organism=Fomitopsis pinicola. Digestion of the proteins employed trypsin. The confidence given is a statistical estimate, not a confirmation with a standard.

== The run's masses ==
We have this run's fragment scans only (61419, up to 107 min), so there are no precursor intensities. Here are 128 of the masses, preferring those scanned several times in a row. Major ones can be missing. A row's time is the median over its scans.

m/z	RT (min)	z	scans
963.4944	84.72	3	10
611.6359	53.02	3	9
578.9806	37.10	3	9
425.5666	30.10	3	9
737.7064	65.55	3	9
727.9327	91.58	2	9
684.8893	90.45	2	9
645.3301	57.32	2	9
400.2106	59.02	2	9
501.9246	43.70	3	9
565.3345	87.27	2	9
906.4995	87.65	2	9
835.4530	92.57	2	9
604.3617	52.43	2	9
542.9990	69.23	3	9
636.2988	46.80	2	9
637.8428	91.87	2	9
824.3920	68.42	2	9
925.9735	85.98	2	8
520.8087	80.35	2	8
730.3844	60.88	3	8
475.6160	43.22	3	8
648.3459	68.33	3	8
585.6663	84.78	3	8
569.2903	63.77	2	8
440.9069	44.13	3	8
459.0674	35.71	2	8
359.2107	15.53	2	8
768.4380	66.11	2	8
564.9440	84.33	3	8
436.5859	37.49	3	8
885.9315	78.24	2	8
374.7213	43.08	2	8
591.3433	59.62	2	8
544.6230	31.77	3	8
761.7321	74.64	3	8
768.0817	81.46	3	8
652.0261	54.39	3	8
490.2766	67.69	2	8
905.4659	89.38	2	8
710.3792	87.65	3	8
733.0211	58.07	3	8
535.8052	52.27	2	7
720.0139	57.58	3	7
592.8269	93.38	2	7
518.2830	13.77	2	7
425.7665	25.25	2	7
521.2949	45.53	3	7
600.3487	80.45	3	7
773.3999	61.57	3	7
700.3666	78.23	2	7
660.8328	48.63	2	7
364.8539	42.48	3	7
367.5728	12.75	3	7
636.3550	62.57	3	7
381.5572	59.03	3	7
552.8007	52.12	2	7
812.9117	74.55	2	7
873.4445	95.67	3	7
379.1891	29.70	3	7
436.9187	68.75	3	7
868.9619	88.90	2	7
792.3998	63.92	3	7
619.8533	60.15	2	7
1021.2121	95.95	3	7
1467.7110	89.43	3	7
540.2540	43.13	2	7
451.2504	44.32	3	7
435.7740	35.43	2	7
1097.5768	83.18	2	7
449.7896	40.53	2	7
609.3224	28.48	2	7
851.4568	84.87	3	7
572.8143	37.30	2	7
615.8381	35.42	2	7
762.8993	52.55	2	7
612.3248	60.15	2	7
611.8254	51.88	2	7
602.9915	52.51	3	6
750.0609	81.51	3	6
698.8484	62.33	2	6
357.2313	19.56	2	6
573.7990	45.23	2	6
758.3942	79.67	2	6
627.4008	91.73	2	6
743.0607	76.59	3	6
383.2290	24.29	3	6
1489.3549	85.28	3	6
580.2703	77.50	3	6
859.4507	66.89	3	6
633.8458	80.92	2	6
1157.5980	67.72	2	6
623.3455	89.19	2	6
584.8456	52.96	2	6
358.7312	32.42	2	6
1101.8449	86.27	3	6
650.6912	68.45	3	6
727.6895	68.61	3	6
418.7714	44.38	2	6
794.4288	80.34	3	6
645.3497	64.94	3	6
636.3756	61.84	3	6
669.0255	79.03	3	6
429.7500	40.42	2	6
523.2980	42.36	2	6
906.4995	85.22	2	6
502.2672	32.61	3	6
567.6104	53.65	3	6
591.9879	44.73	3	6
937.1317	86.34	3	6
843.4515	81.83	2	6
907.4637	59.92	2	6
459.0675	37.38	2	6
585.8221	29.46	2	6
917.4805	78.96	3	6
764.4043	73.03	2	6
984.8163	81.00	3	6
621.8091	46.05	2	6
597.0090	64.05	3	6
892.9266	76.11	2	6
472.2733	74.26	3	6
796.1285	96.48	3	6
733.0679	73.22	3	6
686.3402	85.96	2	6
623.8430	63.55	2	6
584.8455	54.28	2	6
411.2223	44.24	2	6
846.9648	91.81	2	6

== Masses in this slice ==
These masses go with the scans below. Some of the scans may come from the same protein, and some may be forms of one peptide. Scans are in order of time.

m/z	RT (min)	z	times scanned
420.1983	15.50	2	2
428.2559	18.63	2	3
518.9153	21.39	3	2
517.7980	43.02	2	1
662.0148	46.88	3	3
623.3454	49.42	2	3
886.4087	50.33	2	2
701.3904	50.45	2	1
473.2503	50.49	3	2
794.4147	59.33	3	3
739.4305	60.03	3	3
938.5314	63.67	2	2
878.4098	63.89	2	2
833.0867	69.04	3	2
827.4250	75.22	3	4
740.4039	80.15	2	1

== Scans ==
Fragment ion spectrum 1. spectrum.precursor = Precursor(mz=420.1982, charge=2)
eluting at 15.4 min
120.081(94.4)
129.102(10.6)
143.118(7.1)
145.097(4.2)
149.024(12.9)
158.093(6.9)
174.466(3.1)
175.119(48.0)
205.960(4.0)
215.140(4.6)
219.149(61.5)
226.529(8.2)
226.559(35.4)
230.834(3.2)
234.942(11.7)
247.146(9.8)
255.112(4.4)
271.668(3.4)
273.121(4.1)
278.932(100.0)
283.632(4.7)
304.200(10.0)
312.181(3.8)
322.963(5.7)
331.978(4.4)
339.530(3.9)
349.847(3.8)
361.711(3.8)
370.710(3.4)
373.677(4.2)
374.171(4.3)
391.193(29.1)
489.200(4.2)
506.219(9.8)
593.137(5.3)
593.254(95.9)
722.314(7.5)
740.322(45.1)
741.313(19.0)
Ions assigned: y1 175.119, y3 391.193, y4 506.219, y5 593.254, y6 740.322, b2 247.146, y1-NH3 158.093, y2-NH3 273.121, y3-NH3 374.171, y4-NH3 489.200, y6-H2O 722.314, a2 219.149, imm F 120.081
Match: VFSDTDR
P(correct): 0.99
From: Catalase (FOMPIDRAFT_1147363, S8E811, Fomitopsis schrenkii)

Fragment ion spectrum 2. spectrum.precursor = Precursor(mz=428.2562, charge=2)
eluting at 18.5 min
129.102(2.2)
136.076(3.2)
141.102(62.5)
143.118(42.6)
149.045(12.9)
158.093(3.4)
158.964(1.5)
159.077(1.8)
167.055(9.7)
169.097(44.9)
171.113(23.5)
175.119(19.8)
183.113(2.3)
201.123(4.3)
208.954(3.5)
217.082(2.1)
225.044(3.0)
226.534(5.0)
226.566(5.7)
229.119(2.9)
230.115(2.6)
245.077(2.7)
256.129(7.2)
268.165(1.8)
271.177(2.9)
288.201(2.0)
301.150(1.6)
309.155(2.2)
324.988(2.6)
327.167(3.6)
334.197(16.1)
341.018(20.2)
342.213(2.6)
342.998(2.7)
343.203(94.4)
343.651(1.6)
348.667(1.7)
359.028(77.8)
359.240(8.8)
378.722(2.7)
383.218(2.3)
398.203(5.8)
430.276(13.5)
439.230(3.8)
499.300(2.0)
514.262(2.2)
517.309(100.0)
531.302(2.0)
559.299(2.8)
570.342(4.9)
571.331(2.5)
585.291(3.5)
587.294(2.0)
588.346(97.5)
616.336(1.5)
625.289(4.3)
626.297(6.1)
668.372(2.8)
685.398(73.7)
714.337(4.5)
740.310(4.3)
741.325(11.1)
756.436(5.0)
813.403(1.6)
Ions assigned: y1 175.119, y2 288.201, y3 359.240, y4 430.276, y5 517.309, y6 588.346, y7 685.398, y7++ 343.203, y8 756.436, y8++ 378.722, b2 171.113, b3 268.165, y1-NH3 158.093, y2-NH3 271.177, y3-NH3 342.213, y5-H2O 499.300, y7-NH3 668.372, y7-H2O++ 334.197, a2 143.118, internal-AP-CO 141.102, internal-AS 159.077, internal-AP 169.097, internal-ASA 230.115, internal-PAS 256.129, internal-ASAA 301.150, internal-APAS 327.167, internal-PASAA 398.203
Match: VAPASAAIR
P(correct): 0.99
From: Catalase (FOMPIDRAFT_1147363, S8E811, Fomitopsis schrenkii)

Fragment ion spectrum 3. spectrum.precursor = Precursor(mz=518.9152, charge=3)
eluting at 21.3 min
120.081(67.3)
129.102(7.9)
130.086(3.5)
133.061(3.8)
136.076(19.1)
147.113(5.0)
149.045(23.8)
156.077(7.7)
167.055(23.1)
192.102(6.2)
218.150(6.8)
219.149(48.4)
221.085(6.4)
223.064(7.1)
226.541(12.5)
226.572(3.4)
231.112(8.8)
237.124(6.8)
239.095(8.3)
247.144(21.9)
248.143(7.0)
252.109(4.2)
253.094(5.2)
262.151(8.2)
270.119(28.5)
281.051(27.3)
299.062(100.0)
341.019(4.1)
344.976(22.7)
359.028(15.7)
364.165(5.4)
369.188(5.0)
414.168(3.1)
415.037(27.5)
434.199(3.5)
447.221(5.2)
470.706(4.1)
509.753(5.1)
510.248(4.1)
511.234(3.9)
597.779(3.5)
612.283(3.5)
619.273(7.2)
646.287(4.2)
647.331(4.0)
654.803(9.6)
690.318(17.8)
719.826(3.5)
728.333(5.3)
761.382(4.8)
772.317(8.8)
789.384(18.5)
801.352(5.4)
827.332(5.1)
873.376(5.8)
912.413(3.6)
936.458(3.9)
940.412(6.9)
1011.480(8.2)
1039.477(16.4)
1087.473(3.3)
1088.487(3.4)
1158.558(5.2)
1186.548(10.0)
Ions assigned: y1 133.061, y2 270.119, y3 369.188, y11++ 654.803, y12++ 728.333, b2 247.144, b10 1186.548, y2-H2O 252.109, y2-NH3 253.094, y11-NH3++ 646.287, y12-NH3++ 719.826, a2 219.149, a10 1158.558, imm F 120.081
Match: VFSDTDRDHLVHN
P(correct): 0.80
From: Catalase (FOMPIDRAFT_1147363, S8E811, Fomitopsis schrenkii), if the peptide is right

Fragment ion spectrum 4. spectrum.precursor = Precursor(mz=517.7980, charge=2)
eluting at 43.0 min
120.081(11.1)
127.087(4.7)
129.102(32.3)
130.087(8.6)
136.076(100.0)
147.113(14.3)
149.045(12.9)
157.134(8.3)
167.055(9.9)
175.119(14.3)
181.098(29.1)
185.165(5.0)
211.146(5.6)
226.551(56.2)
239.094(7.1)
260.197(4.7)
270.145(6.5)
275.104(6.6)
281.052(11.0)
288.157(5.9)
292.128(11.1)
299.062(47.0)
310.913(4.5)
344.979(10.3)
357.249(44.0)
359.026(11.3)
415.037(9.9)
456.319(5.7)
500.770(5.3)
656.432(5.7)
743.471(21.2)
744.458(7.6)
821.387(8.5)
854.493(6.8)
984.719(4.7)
Ions assigned: y1 147.113, y2 260.197, y3 357.249, y4 456.319, y6 656.432, y7 743.471, b2 292.128, y1-H2O 129.102, y1-NH3 130.087, y8-NH3 854.493, b2-NH3 275.104, internal-PL 211.146, internal-SSL-H2O 270.145, internal-SSL 288.157, imm Y 136.076
Match: YQSSLVPLK
P(correct): 0.99
From: Catalase (FOMPIDRAFT_1147363, S8E811, Fomitopsis schrenkii)

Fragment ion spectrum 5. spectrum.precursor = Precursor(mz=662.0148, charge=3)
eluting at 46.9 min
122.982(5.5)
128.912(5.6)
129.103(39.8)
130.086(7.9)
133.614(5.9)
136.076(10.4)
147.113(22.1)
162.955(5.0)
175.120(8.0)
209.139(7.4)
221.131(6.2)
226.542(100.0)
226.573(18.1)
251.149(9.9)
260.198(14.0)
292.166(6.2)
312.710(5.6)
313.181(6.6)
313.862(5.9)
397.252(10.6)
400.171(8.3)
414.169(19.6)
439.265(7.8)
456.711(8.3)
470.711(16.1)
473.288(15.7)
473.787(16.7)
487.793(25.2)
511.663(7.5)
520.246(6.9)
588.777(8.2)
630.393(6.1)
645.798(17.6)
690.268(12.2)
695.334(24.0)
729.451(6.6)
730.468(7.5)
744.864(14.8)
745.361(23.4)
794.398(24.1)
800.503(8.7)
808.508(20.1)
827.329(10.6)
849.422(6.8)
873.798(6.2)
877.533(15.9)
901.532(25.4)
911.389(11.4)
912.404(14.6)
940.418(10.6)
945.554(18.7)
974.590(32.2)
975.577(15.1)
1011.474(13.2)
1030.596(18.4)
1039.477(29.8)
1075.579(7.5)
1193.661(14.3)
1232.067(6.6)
Ions assigned: y1 147.113, y2 260.198, y3 397.252, y7 808.508, y8 945.554, y8++ 473.288, b6 690.268, b7 827.329, b7++ 414.169, b8 940.418, b8++ 470.711, b9 1039.477, b9++ 520.246, b10++ 588.777, b11++ 645.798, b12++ 695.334, b13++ 744.864, b14++ 794.398, y1-H2O 129.103, y1-NH3 130.086, y8++ iso1 473.787, b13++ iso1 745.361
Match: SDTDRDHLVHNVVVHLK
P(correct): 0.99
From: Catalase (FOMPIDRAFT_1147363, S8E811, Fomitopsis schrenkii)

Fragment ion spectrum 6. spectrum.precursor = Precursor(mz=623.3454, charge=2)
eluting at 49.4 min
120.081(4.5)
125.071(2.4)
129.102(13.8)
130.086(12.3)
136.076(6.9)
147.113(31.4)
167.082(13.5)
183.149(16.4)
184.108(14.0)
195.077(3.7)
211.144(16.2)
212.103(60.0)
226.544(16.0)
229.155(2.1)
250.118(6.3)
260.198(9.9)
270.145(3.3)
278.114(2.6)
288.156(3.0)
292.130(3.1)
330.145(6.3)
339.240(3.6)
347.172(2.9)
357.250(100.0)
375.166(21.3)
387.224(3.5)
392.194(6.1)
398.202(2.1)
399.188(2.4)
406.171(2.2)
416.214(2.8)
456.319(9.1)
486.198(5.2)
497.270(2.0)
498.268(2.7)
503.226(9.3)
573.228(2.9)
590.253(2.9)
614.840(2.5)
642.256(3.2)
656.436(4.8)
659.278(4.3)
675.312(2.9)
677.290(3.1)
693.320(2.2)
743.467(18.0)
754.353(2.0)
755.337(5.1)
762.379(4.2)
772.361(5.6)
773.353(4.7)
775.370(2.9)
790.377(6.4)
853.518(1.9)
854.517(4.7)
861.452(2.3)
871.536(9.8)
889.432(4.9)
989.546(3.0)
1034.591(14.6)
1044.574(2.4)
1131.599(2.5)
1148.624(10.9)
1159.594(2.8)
Against scan 4, the neutral mass is about 211.09 Da heavier. The peaks in common include scan 4's y1, y2, y3, y4, y6 and y7. Shifted by that mass: that scan's b2 to 503.226 (b4 here).
Ions assigned: y1 147.113, y2 260.198, y3 357.250, y4 456.319, y6 656.436, y7 743.467, y8 871.536, y9 1034.591, y10 1148.624, b2 212.103, b3 375.166, b4 503.226, b5 590.253, b6 677.290, b7 790.377, b8 889.432, y1-H2O 129.102, y1-NH3 130.086, y3-H2O 339.240, y8-H2O 853.518, y10-NH3 1131.599, b2-NH3 195.077, b4-NH3 486.198, b5-NH3 573.228, b6-H2O 659.278, b7-H2O 772.361, b7-NH3 773.353, a2 184.108, a3 347.172, a7 762.379, a8 861.452, precursor-NH3++ 614.840, internal-PL-CO 183.149, internal-PL 211.144, internal-NY-CO 250.118, internal-SSL-H2O 270.145, internal-NY 278.114, internal-SSL 288.156, internal-YQ 292.130, internal-SSLV 387.224, internal-NYQ 406.171, internal-QSSL 416.214, imm Y 136.076
Match: PNYQSSLVPLK
P(correct): 0.99
From: Catalase (FOMPIDRAFT_1147363, S8E811, Fomitopsis schrenkii)

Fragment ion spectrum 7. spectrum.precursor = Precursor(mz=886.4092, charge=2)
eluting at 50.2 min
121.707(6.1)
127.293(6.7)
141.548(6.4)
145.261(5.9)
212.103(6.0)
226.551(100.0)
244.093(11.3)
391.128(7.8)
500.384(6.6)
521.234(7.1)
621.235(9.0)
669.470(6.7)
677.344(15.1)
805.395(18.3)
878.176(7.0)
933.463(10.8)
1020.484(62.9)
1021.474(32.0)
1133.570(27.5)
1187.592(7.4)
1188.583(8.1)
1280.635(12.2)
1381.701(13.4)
Ions assigned: y4 521.234, y5 677.344, y7 805.395, y8 933.463, y9 1020.484, y10 1133.570, y11 1280.635, y12 1381.701, b3 244.093, b4 391.128, b6-H2O 621.235, internal-PN 212.103
Match: DGAM[+15.9949]TFISQGARPNYQ
P(correct): 0.99
From: Catalase (FOMPIDRAFT_1147363, S8E811, Fomitopsis schrenkii)

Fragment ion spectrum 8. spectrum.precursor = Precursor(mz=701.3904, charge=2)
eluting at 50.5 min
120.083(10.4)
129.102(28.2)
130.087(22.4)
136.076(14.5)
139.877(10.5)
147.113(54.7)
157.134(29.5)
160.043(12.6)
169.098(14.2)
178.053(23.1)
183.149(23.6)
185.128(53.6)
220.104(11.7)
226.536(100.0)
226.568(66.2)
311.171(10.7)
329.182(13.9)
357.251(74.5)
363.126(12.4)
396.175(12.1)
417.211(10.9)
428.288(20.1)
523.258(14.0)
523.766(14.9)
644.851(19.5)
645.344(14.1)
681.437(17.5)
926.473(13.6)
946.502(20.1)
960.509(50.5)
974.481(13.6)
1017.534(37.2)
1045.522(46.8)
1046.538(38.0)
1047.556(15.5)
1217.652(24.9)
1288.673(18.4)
Ions assigned: y1 147.113, y3 357.251, y4 428.288, y7 681.437, y10 960.509, y13 1217.652, y14 1288.673, y14++ 644.851, b2 185.128, b4 329.182, b11 974.481, b12 1045.522, y1-H2O 129.102, y1-NH3 130.087, b4-H2O 311.171, a2 157.134, a11 946.502, a12 1017.534, internal-AP 169.098
Match: IASGIGEAPGVAPLK and a sodium ion in place of a proton (+21.982 Da), position not fixed by the fragments
P(correct): 0.90
From: Catalase (FOMPIDRAFT_1147363, S8E811, Fomitopsis schrenkii)

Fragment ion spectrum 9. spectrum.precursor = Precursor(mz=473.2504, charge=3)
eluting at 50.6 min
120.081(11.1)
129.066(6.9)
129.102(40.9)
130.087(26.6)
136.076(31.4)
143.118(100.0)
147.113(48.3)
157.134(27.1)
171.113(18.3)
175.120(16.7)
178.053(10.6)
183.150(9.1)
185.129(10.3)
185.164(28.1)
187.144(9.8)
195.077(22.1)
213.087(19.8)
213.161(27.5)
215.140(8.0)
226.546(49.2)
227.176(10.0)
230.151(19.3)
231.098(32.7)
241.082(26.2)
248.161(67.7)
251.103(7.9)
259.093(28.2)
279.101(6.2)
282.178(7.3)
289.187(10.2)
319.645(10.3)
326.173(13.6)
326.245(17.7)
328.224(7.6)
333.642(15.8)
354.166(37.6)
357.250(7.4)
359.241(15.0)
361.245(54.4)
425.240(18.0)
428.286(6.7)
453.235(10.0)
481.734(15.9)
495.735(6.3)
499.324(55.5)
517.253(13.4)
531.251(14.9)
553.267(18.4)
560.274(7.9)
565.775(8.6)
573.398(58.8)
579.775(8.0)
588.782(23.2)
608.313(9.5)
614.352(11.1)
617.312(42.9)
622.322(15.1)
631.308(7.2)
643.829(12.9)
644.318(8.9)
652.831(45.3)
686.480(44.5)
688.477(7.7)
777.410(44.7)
Ions assigned: y1 147.113, y3 357.250, y4 428.286, y13++ 617.312, y14++ 652.831, b2 185.129, y1-H2O 129.102, y1-NH3 130.087, y13-H2O++ 608.313, y14-H2O++ 643.829, y14-NH3++ 644.318, a2 157.134
Match: IASGIGEAPGVAPLK plus a calcium ion in place of two protons (+37.947 Da), site not determined
P(correct): 0.40
From: Catalase (FOMPIDRAFT_1147363, S8E811, Fomitopsis schrenkii), if the peptide is right

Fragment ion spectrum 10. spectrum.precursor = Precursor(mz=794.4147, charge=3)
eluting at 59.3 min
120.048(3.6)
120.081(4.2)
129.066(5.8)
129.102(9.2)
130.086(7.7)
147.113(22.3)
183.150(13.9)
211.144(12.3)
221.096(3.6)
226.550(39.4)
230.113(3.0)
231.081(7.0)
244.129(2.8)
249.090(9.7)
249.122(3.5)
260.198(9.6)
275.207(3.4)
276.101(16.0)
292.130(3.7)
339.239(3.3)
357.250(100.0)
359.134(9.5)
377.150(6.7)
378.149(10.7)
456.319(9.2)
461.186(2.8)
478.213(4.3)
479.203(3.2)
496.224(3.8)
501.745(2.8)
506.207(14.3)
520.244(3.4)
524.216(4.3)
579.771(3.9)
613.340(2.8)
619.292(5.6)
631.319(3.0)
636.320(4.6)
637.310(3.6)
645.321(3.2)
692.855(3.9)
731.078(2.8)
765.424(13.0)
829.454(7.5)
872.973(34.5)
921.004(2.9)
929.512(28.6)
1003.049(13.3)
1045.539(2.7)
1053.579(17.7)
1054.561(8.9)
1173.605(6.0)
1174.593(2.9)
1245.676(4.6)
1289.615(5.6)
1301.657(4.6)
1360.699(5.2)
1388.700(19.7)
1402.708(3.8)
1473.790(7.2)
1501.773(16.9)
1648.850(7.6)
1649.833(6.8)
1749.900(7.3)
Against scan 6, the neutral mass is about 1135.55 Da heavier. Shared peaks include that scan's y1, y2, y3 and y4.
Ions assigned: y1 147.113, y2 260.198, y3 357.250, y4 456.319, y11 1245.676, y14++ 765.424, y15++ 829.454, y16++ 872.973, y17++ 929.512, y18++ 1003.049, y19++ 1053.579, b2 129.066, b3 276.101, b4 377.150, b5 524.216, b6 637.310, y1-H2O 129.102, y1-NH3 130.086, y3-H2O 339.239, y17-NH3++ 921.004, b4-H2O 359.134, b5-H2O 506.207, b6-H2O 619.292, a5 496.224, internal-PL-CO 183.150, internal-PL 211.144, internal-M[+15.9949]T-CO 221.096, internal-M[+15.9949]T-H2O 231.081, internal-M[+15.9949]T 249.090, internal-TF 249.122, internal-YQ 292.130, imm F 120.081
Match: GAM[+15.9949]TFISQGARPNYQSSLVPLK
P(correct): 0.99
From: Catalase (FOMPIDRAFT_1147363, S8E811, Fomitopsis schrenkii)

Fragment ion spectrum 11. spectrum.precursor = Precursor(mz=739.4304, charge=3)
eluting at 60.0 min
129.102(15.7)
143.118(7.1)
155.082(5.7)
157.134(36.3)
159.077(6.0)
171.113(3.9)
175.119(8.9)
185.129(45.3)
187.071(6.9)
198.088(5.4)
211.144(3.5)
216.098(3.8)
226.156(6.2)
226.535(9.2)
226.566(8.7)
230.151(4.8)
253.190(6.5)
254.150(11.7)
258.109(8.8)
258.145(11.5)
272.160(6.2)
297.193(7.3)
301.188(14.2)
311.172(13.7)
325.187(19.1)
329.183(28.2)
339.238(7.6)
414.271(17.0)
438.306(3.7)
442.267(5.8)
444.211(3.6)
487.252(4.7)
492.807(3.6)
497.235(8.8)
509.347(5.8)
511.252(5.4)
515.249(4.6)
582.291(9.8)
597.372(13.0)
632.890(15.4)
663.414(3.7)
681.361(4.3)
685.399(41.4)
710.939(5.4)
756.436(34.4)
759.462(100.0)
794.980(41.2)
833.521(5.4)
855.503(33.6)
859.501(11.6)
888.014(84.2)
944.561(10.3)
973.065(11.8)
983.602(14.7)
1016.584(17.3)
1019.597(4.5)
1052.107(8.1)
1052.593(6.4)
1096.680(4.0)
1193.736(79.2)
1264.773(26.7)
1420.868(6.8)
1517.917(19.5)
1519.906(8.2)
Against scan 2, the neutral mass is about 1360.77 Da heavier. The peaks in common include scan 2's y1, y7 and y8.
Ions assigned: y1 175.119, y7 685.399, y8 756.436, y9 855.503, y10 983.602, y11 1096.680, y12 1193.736, y12++ 597.372, y13 1264.773, y13++ 632.890, y15 1420.868, y15++ 710.939, y16 1517.917, y16++ 759.462, y17++ 794.980, y18++ 859.501, y19++ 888.014, y20++ 944.561, y21++ 973.065, y22++ 1016.584, y23++ 1052.107, b2 185.129, b3 272.160, b4 329.183, b5 442.267, b3-H2O 254.150, b4-H2O 311.172, b8-H2O 681.361, a2 157.134, a4 301.188, a5 414.271, internal-GI-CO 143.118, internal-PG 155.082, internal-AS 159.077, internal-GI 171.113, internal-GE 187.071, internal-ASG-H2O 198.088, internal-PL 211.144, internal-ASG 216.098, internal-GEA 258.109, internal-SGI 258.145, internal-APGV 325.187, internal-PLK 339.238, internal-PLKV 438.306, internal-PLKVA 509.347
Match: IASGIGEAPGVAPLKVAPASAAIR
P(correct): 0.99
From: Catalase (FOMPIDRAFT_1147363, S8E811, Fomitopsis schrenkii)

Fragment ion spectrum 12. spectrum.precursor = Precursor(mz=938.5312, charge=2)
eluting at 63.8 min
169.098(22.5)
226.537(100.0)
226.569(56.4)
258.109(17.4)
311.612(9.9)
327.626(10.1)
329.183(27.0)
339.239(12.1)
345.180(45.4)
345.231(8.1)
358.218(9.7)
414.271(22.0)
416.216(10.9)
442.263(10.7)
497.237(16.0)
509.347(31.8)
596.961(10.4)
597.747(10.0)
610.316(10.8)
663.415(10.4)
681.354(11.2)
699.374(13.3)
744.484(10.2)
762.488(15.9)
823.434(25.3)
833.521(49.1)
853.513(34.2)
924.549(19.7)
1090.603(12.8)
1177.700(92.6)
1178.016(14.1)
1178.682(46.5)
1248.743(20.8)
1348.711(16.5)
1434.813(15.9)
Relative to scan 11, the neutral mass is about 340.22 Da lighter. Recurring here: that scan's b4 and b5. Shifted by that mass: scan 11's y7 to 345.180 (y4 here), y8 to 416.216 (y5 here), y12 to 853.513 (y9 here), y13 to 924.549 (y10 here), y16 to 1177.700 (y13 here).
Ions assigned: y4 345.180, y5 416.216, y9 853.513, y10 924.549, y13 1177.700, y14 1248.743, y16 1434.813, b4 329.183, b5 442.263, b8 699.374, b7-H2O 610.316, b8-H2O 681.354, a5 414.271, internal-GEA 258.109, internal-PLK 339.239, internal-PLKVA 509.347
Match: IASGIGEAPGVAPLKVAPASA
P(correct): 0.90
From: Catalase (FOMPIDRAFT_1147363, S8E811, Fomitopsis schrenkii)

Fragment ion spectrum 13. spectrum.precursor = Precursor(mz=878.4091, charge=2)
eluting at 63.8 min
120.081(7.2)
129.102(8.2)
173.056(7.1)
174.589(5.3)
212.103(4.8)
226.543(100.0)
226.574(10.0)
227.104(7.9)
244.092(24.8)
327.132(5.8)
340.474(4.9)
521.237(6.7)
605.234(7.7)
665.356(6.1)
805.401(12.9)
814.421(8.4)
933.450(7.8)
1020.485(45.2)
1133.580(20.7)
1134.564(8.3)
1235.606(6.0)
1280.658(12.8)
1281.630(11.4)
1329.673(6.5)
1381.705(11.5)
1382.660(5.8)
Against scan 7, this peptide measures about 16.00 Da lighter. Recurring here: scan 7's b3, y4, y7, y8, y9, y10, y11 and y12.
Ions assigned: y4 521.237, y7 805.401, y8 933.450, y9 1020.485, y10 1133.580, y11 1280.658, y12 1381.705, b2 173.056, b3 244.092, b12 1235.606, b6-H2O 605.234, internal-PN 212.103, imm F 120.081
Match: DGAMTFISQGARPNYQ
P(correct): 0.99
From: Catalase (FOMPIDRAFT_1147363, S8E811, Fomitopsis schrenkii)

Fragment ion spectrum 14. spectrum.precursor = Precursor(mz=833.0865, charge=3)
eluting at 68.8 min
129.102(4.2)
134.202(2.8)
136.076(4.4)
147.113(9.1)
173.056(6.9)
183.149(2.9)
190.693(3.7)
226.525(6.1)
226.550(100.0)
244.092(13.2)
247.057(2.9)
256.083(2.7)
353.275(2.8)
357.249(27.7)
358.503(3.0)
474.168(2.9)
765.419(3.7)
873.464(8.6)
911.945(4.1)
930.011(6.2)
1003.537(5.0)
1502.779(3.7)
Relative to scan 10, this peptide measures about 116.02 Da heavier. The peaks in common include scan 10's y1, y3 and y14++.
Ions assigned: y1 147.113, y3 357.249, y14++ 765.419, y16++ 873.464, y17++ 930.011, y18++ 1003.537, b2 173.056, b3 244.092, y1-H2O 129.102, b5-H2O 474.168, imm Y 136.076
Match: DGAM[+15.9949]TFISQ[+0.9840]GARPNYQSSLVPLK
P(correct): 0.65
Also possible: DGAM[+15.9949]TFISQGARPN[+0.9840]YQSSLVPLK 0.15; DGAM[+15.9949]TFISQGARPNYQ[+0.9840]SSLVPLK 0.10
Same sequence; the site is what is uncertain.
From: Catalase (FOMPIDRAFT_1147363, S8E811, Fomitopsis schrenkii)

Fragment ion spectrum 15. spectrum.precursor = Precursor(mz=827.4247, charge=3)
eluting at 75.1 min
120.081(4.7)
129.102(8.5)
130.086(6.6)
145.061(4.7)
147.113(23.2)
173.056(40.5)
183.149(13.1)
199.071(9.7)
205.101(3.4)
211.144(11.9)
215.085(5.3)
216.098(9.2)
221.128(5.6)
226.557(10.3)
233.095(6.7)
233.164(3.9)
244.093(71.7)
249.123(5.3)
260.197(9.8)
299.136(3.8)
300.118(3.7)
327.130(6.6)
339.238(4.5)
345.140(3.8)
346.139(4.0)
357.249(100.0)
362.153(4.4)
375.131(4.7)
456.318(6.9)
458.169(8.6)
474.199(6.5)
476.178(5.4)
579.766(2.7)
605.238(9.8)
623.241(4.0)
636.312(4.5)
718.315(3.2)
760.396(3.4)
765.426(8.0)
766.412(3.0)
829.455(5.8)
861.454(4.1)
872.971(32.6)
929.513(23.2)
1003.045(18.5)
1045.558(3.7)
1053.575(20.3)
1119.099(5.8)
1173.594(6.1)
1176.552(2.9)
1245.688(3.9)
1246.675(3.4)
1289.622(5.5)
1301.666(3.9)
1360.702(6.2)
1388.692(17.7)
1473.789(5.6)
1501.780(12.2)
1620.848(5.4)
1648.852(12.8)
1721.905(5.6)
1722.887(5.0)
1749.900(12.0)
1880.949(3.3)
Relative to scan 13, this peptide measures about 724.45 Da heavier. Shared peaks include scan 13's b2 and b3. Shifted by that mass: that scan's y4 to 1245.688 (y11 here).
Ions assigned: y1 147.113, y2 260.197, y3 357.249, y4 456.318, y11 1245.688, y14++ 765.426, y15++ 829.455, y16++ 872.971, y17++ 929.513, y18++ 1003.045, y19++ 1053.575, y20++ 1119.099, b2 173.056, b3 244.093, b4 375.131, b5 476.178, y1-H2O 129.102, y1-NH3 130.086, y3-H2O 339.238, b5-H2O 458.169, b6-H2O 605.238, a2 145.061, a3 216.098, internal-PL-CO 183.149, internal-MT-CO 205.101, internal-PL 211.144, internal-MT-H2O 215.085, internal-TF-CO 221.128, internal-MT 233.095, internal-TF 249.123, imm F 120.081
Match: DGAMTFISQGARPNYQSSLVPLK
P(correct): 0.99
From: Catalase (FOMPIDRAFT_1147363, S8E811, Fomitopsis schrenkii)

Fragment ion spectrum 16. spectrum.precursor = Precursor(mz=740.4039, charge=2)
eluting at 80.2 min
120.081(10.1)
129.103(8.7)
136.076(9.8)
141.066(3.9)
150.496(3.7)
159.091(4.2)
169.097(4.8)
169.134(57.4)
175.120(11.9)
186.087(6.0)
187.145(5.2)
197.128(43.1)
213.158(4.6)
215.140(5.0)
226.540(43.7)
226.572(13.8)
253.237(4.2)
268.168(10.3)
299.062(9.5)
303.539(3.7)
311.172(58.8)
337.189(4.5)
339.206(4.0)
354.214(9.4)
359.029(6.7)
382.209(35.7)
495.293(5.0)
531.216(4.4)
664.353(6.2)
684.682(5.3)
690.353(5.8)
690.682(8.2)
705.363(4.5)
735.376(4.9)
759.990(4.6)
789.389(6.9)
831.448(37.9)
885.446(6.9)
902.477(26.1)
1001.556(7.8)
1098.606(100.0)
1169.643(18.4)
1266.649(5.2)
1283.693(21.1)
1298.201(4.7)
Ions assigned: y1 175.120, y7 831.448, y8 902.477, y9 1001.556, y10 1098.606, y11 1169.643, y12 1283.693, b2 197.128, b3 311.172, b4 382.209, y12-NH3 1266.649, a2 169.134, a4 354.214, internal-AP 169.097, internal-NA 186.087, internal-APV 268.168, internal-APVA 339.206, imm F 120.081
Match: PVNAPVAPVANFQR
P(correct): 0.99
From: Catalase (FOMPIDRAFT_1147363, S8E811, Fomitopsis schrenkii)

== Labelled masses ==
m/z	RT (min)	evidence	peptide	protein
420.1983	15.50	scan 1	VFSDTDR	Catalase (S8E811)
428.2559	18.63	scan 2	VAPASAAIR	Catalase (S8E811)
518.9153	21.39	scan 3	VFSDTDRDHLVHN (uncertain)	Catalase (S8E811), if the peptide is right
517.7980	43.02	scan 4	YQSSLVPLK	Catalase (S8E811)
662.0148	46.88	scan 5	SDTDRDHLVHNVVVHLK	Catalase (S8E811)
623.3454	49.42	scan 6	PNYQSSLVPLK	Catalase (S8E811)
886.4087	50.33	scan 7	DGAM[+15.9949]TFISQGARPNYQ	Catalase (S8E811)
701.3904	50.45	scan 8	IASGIGEAPGVAPLK, carrying a sodium ion in place of a proton (+21.982 Da) at an undetermined site	Catalase (S8E811)
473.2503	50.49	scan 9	IASGIGEAPGVAPLK with a calcium ion in place of two protons (+37.947 Da); the site is not settled (only a guess)	Catalase (S8E811), if the peptide is right
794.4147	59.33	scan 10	GAM[+15.9949]TFISQGARPNYQSSLVPLK	Catalase (S8E811)
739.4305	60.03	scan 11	IASGIGEAPGVAPLKVAPASAAIR	Catalase (S8E811)
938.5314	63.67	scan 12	IASGIGEAPGVAPLKVAPASA	Catalase (S8E811)
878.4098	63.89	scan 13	DGAMTFISQGARPNYQ	Catalase (S8E811)
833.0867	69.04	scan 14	DGAM[+15.9949]TFISQ[+0.9840]GARPNYQSSLVPLK (site uncertain)	Catalase (S8E811)
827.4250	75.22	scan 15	DGAMTFISQGARPNYQSSLVPLK	Catalase (S8E811)
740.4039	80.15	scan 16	PVNAPVAPVANFQR	Catalase (S8E811)

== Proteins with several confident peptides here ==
- Scans 1, 2, 4, 5, 6, 7, 8, 10, 11, 12, 13, 14, 15 and 16: 12 peptides of Catalase (FOMPIDRAFT_1147363, S8E811, Fomitopsis schrenkii). These scans cover residues 362-398, 438-456 and 482-505 of its 512 residues. Scans 3 and 9 may belong here too.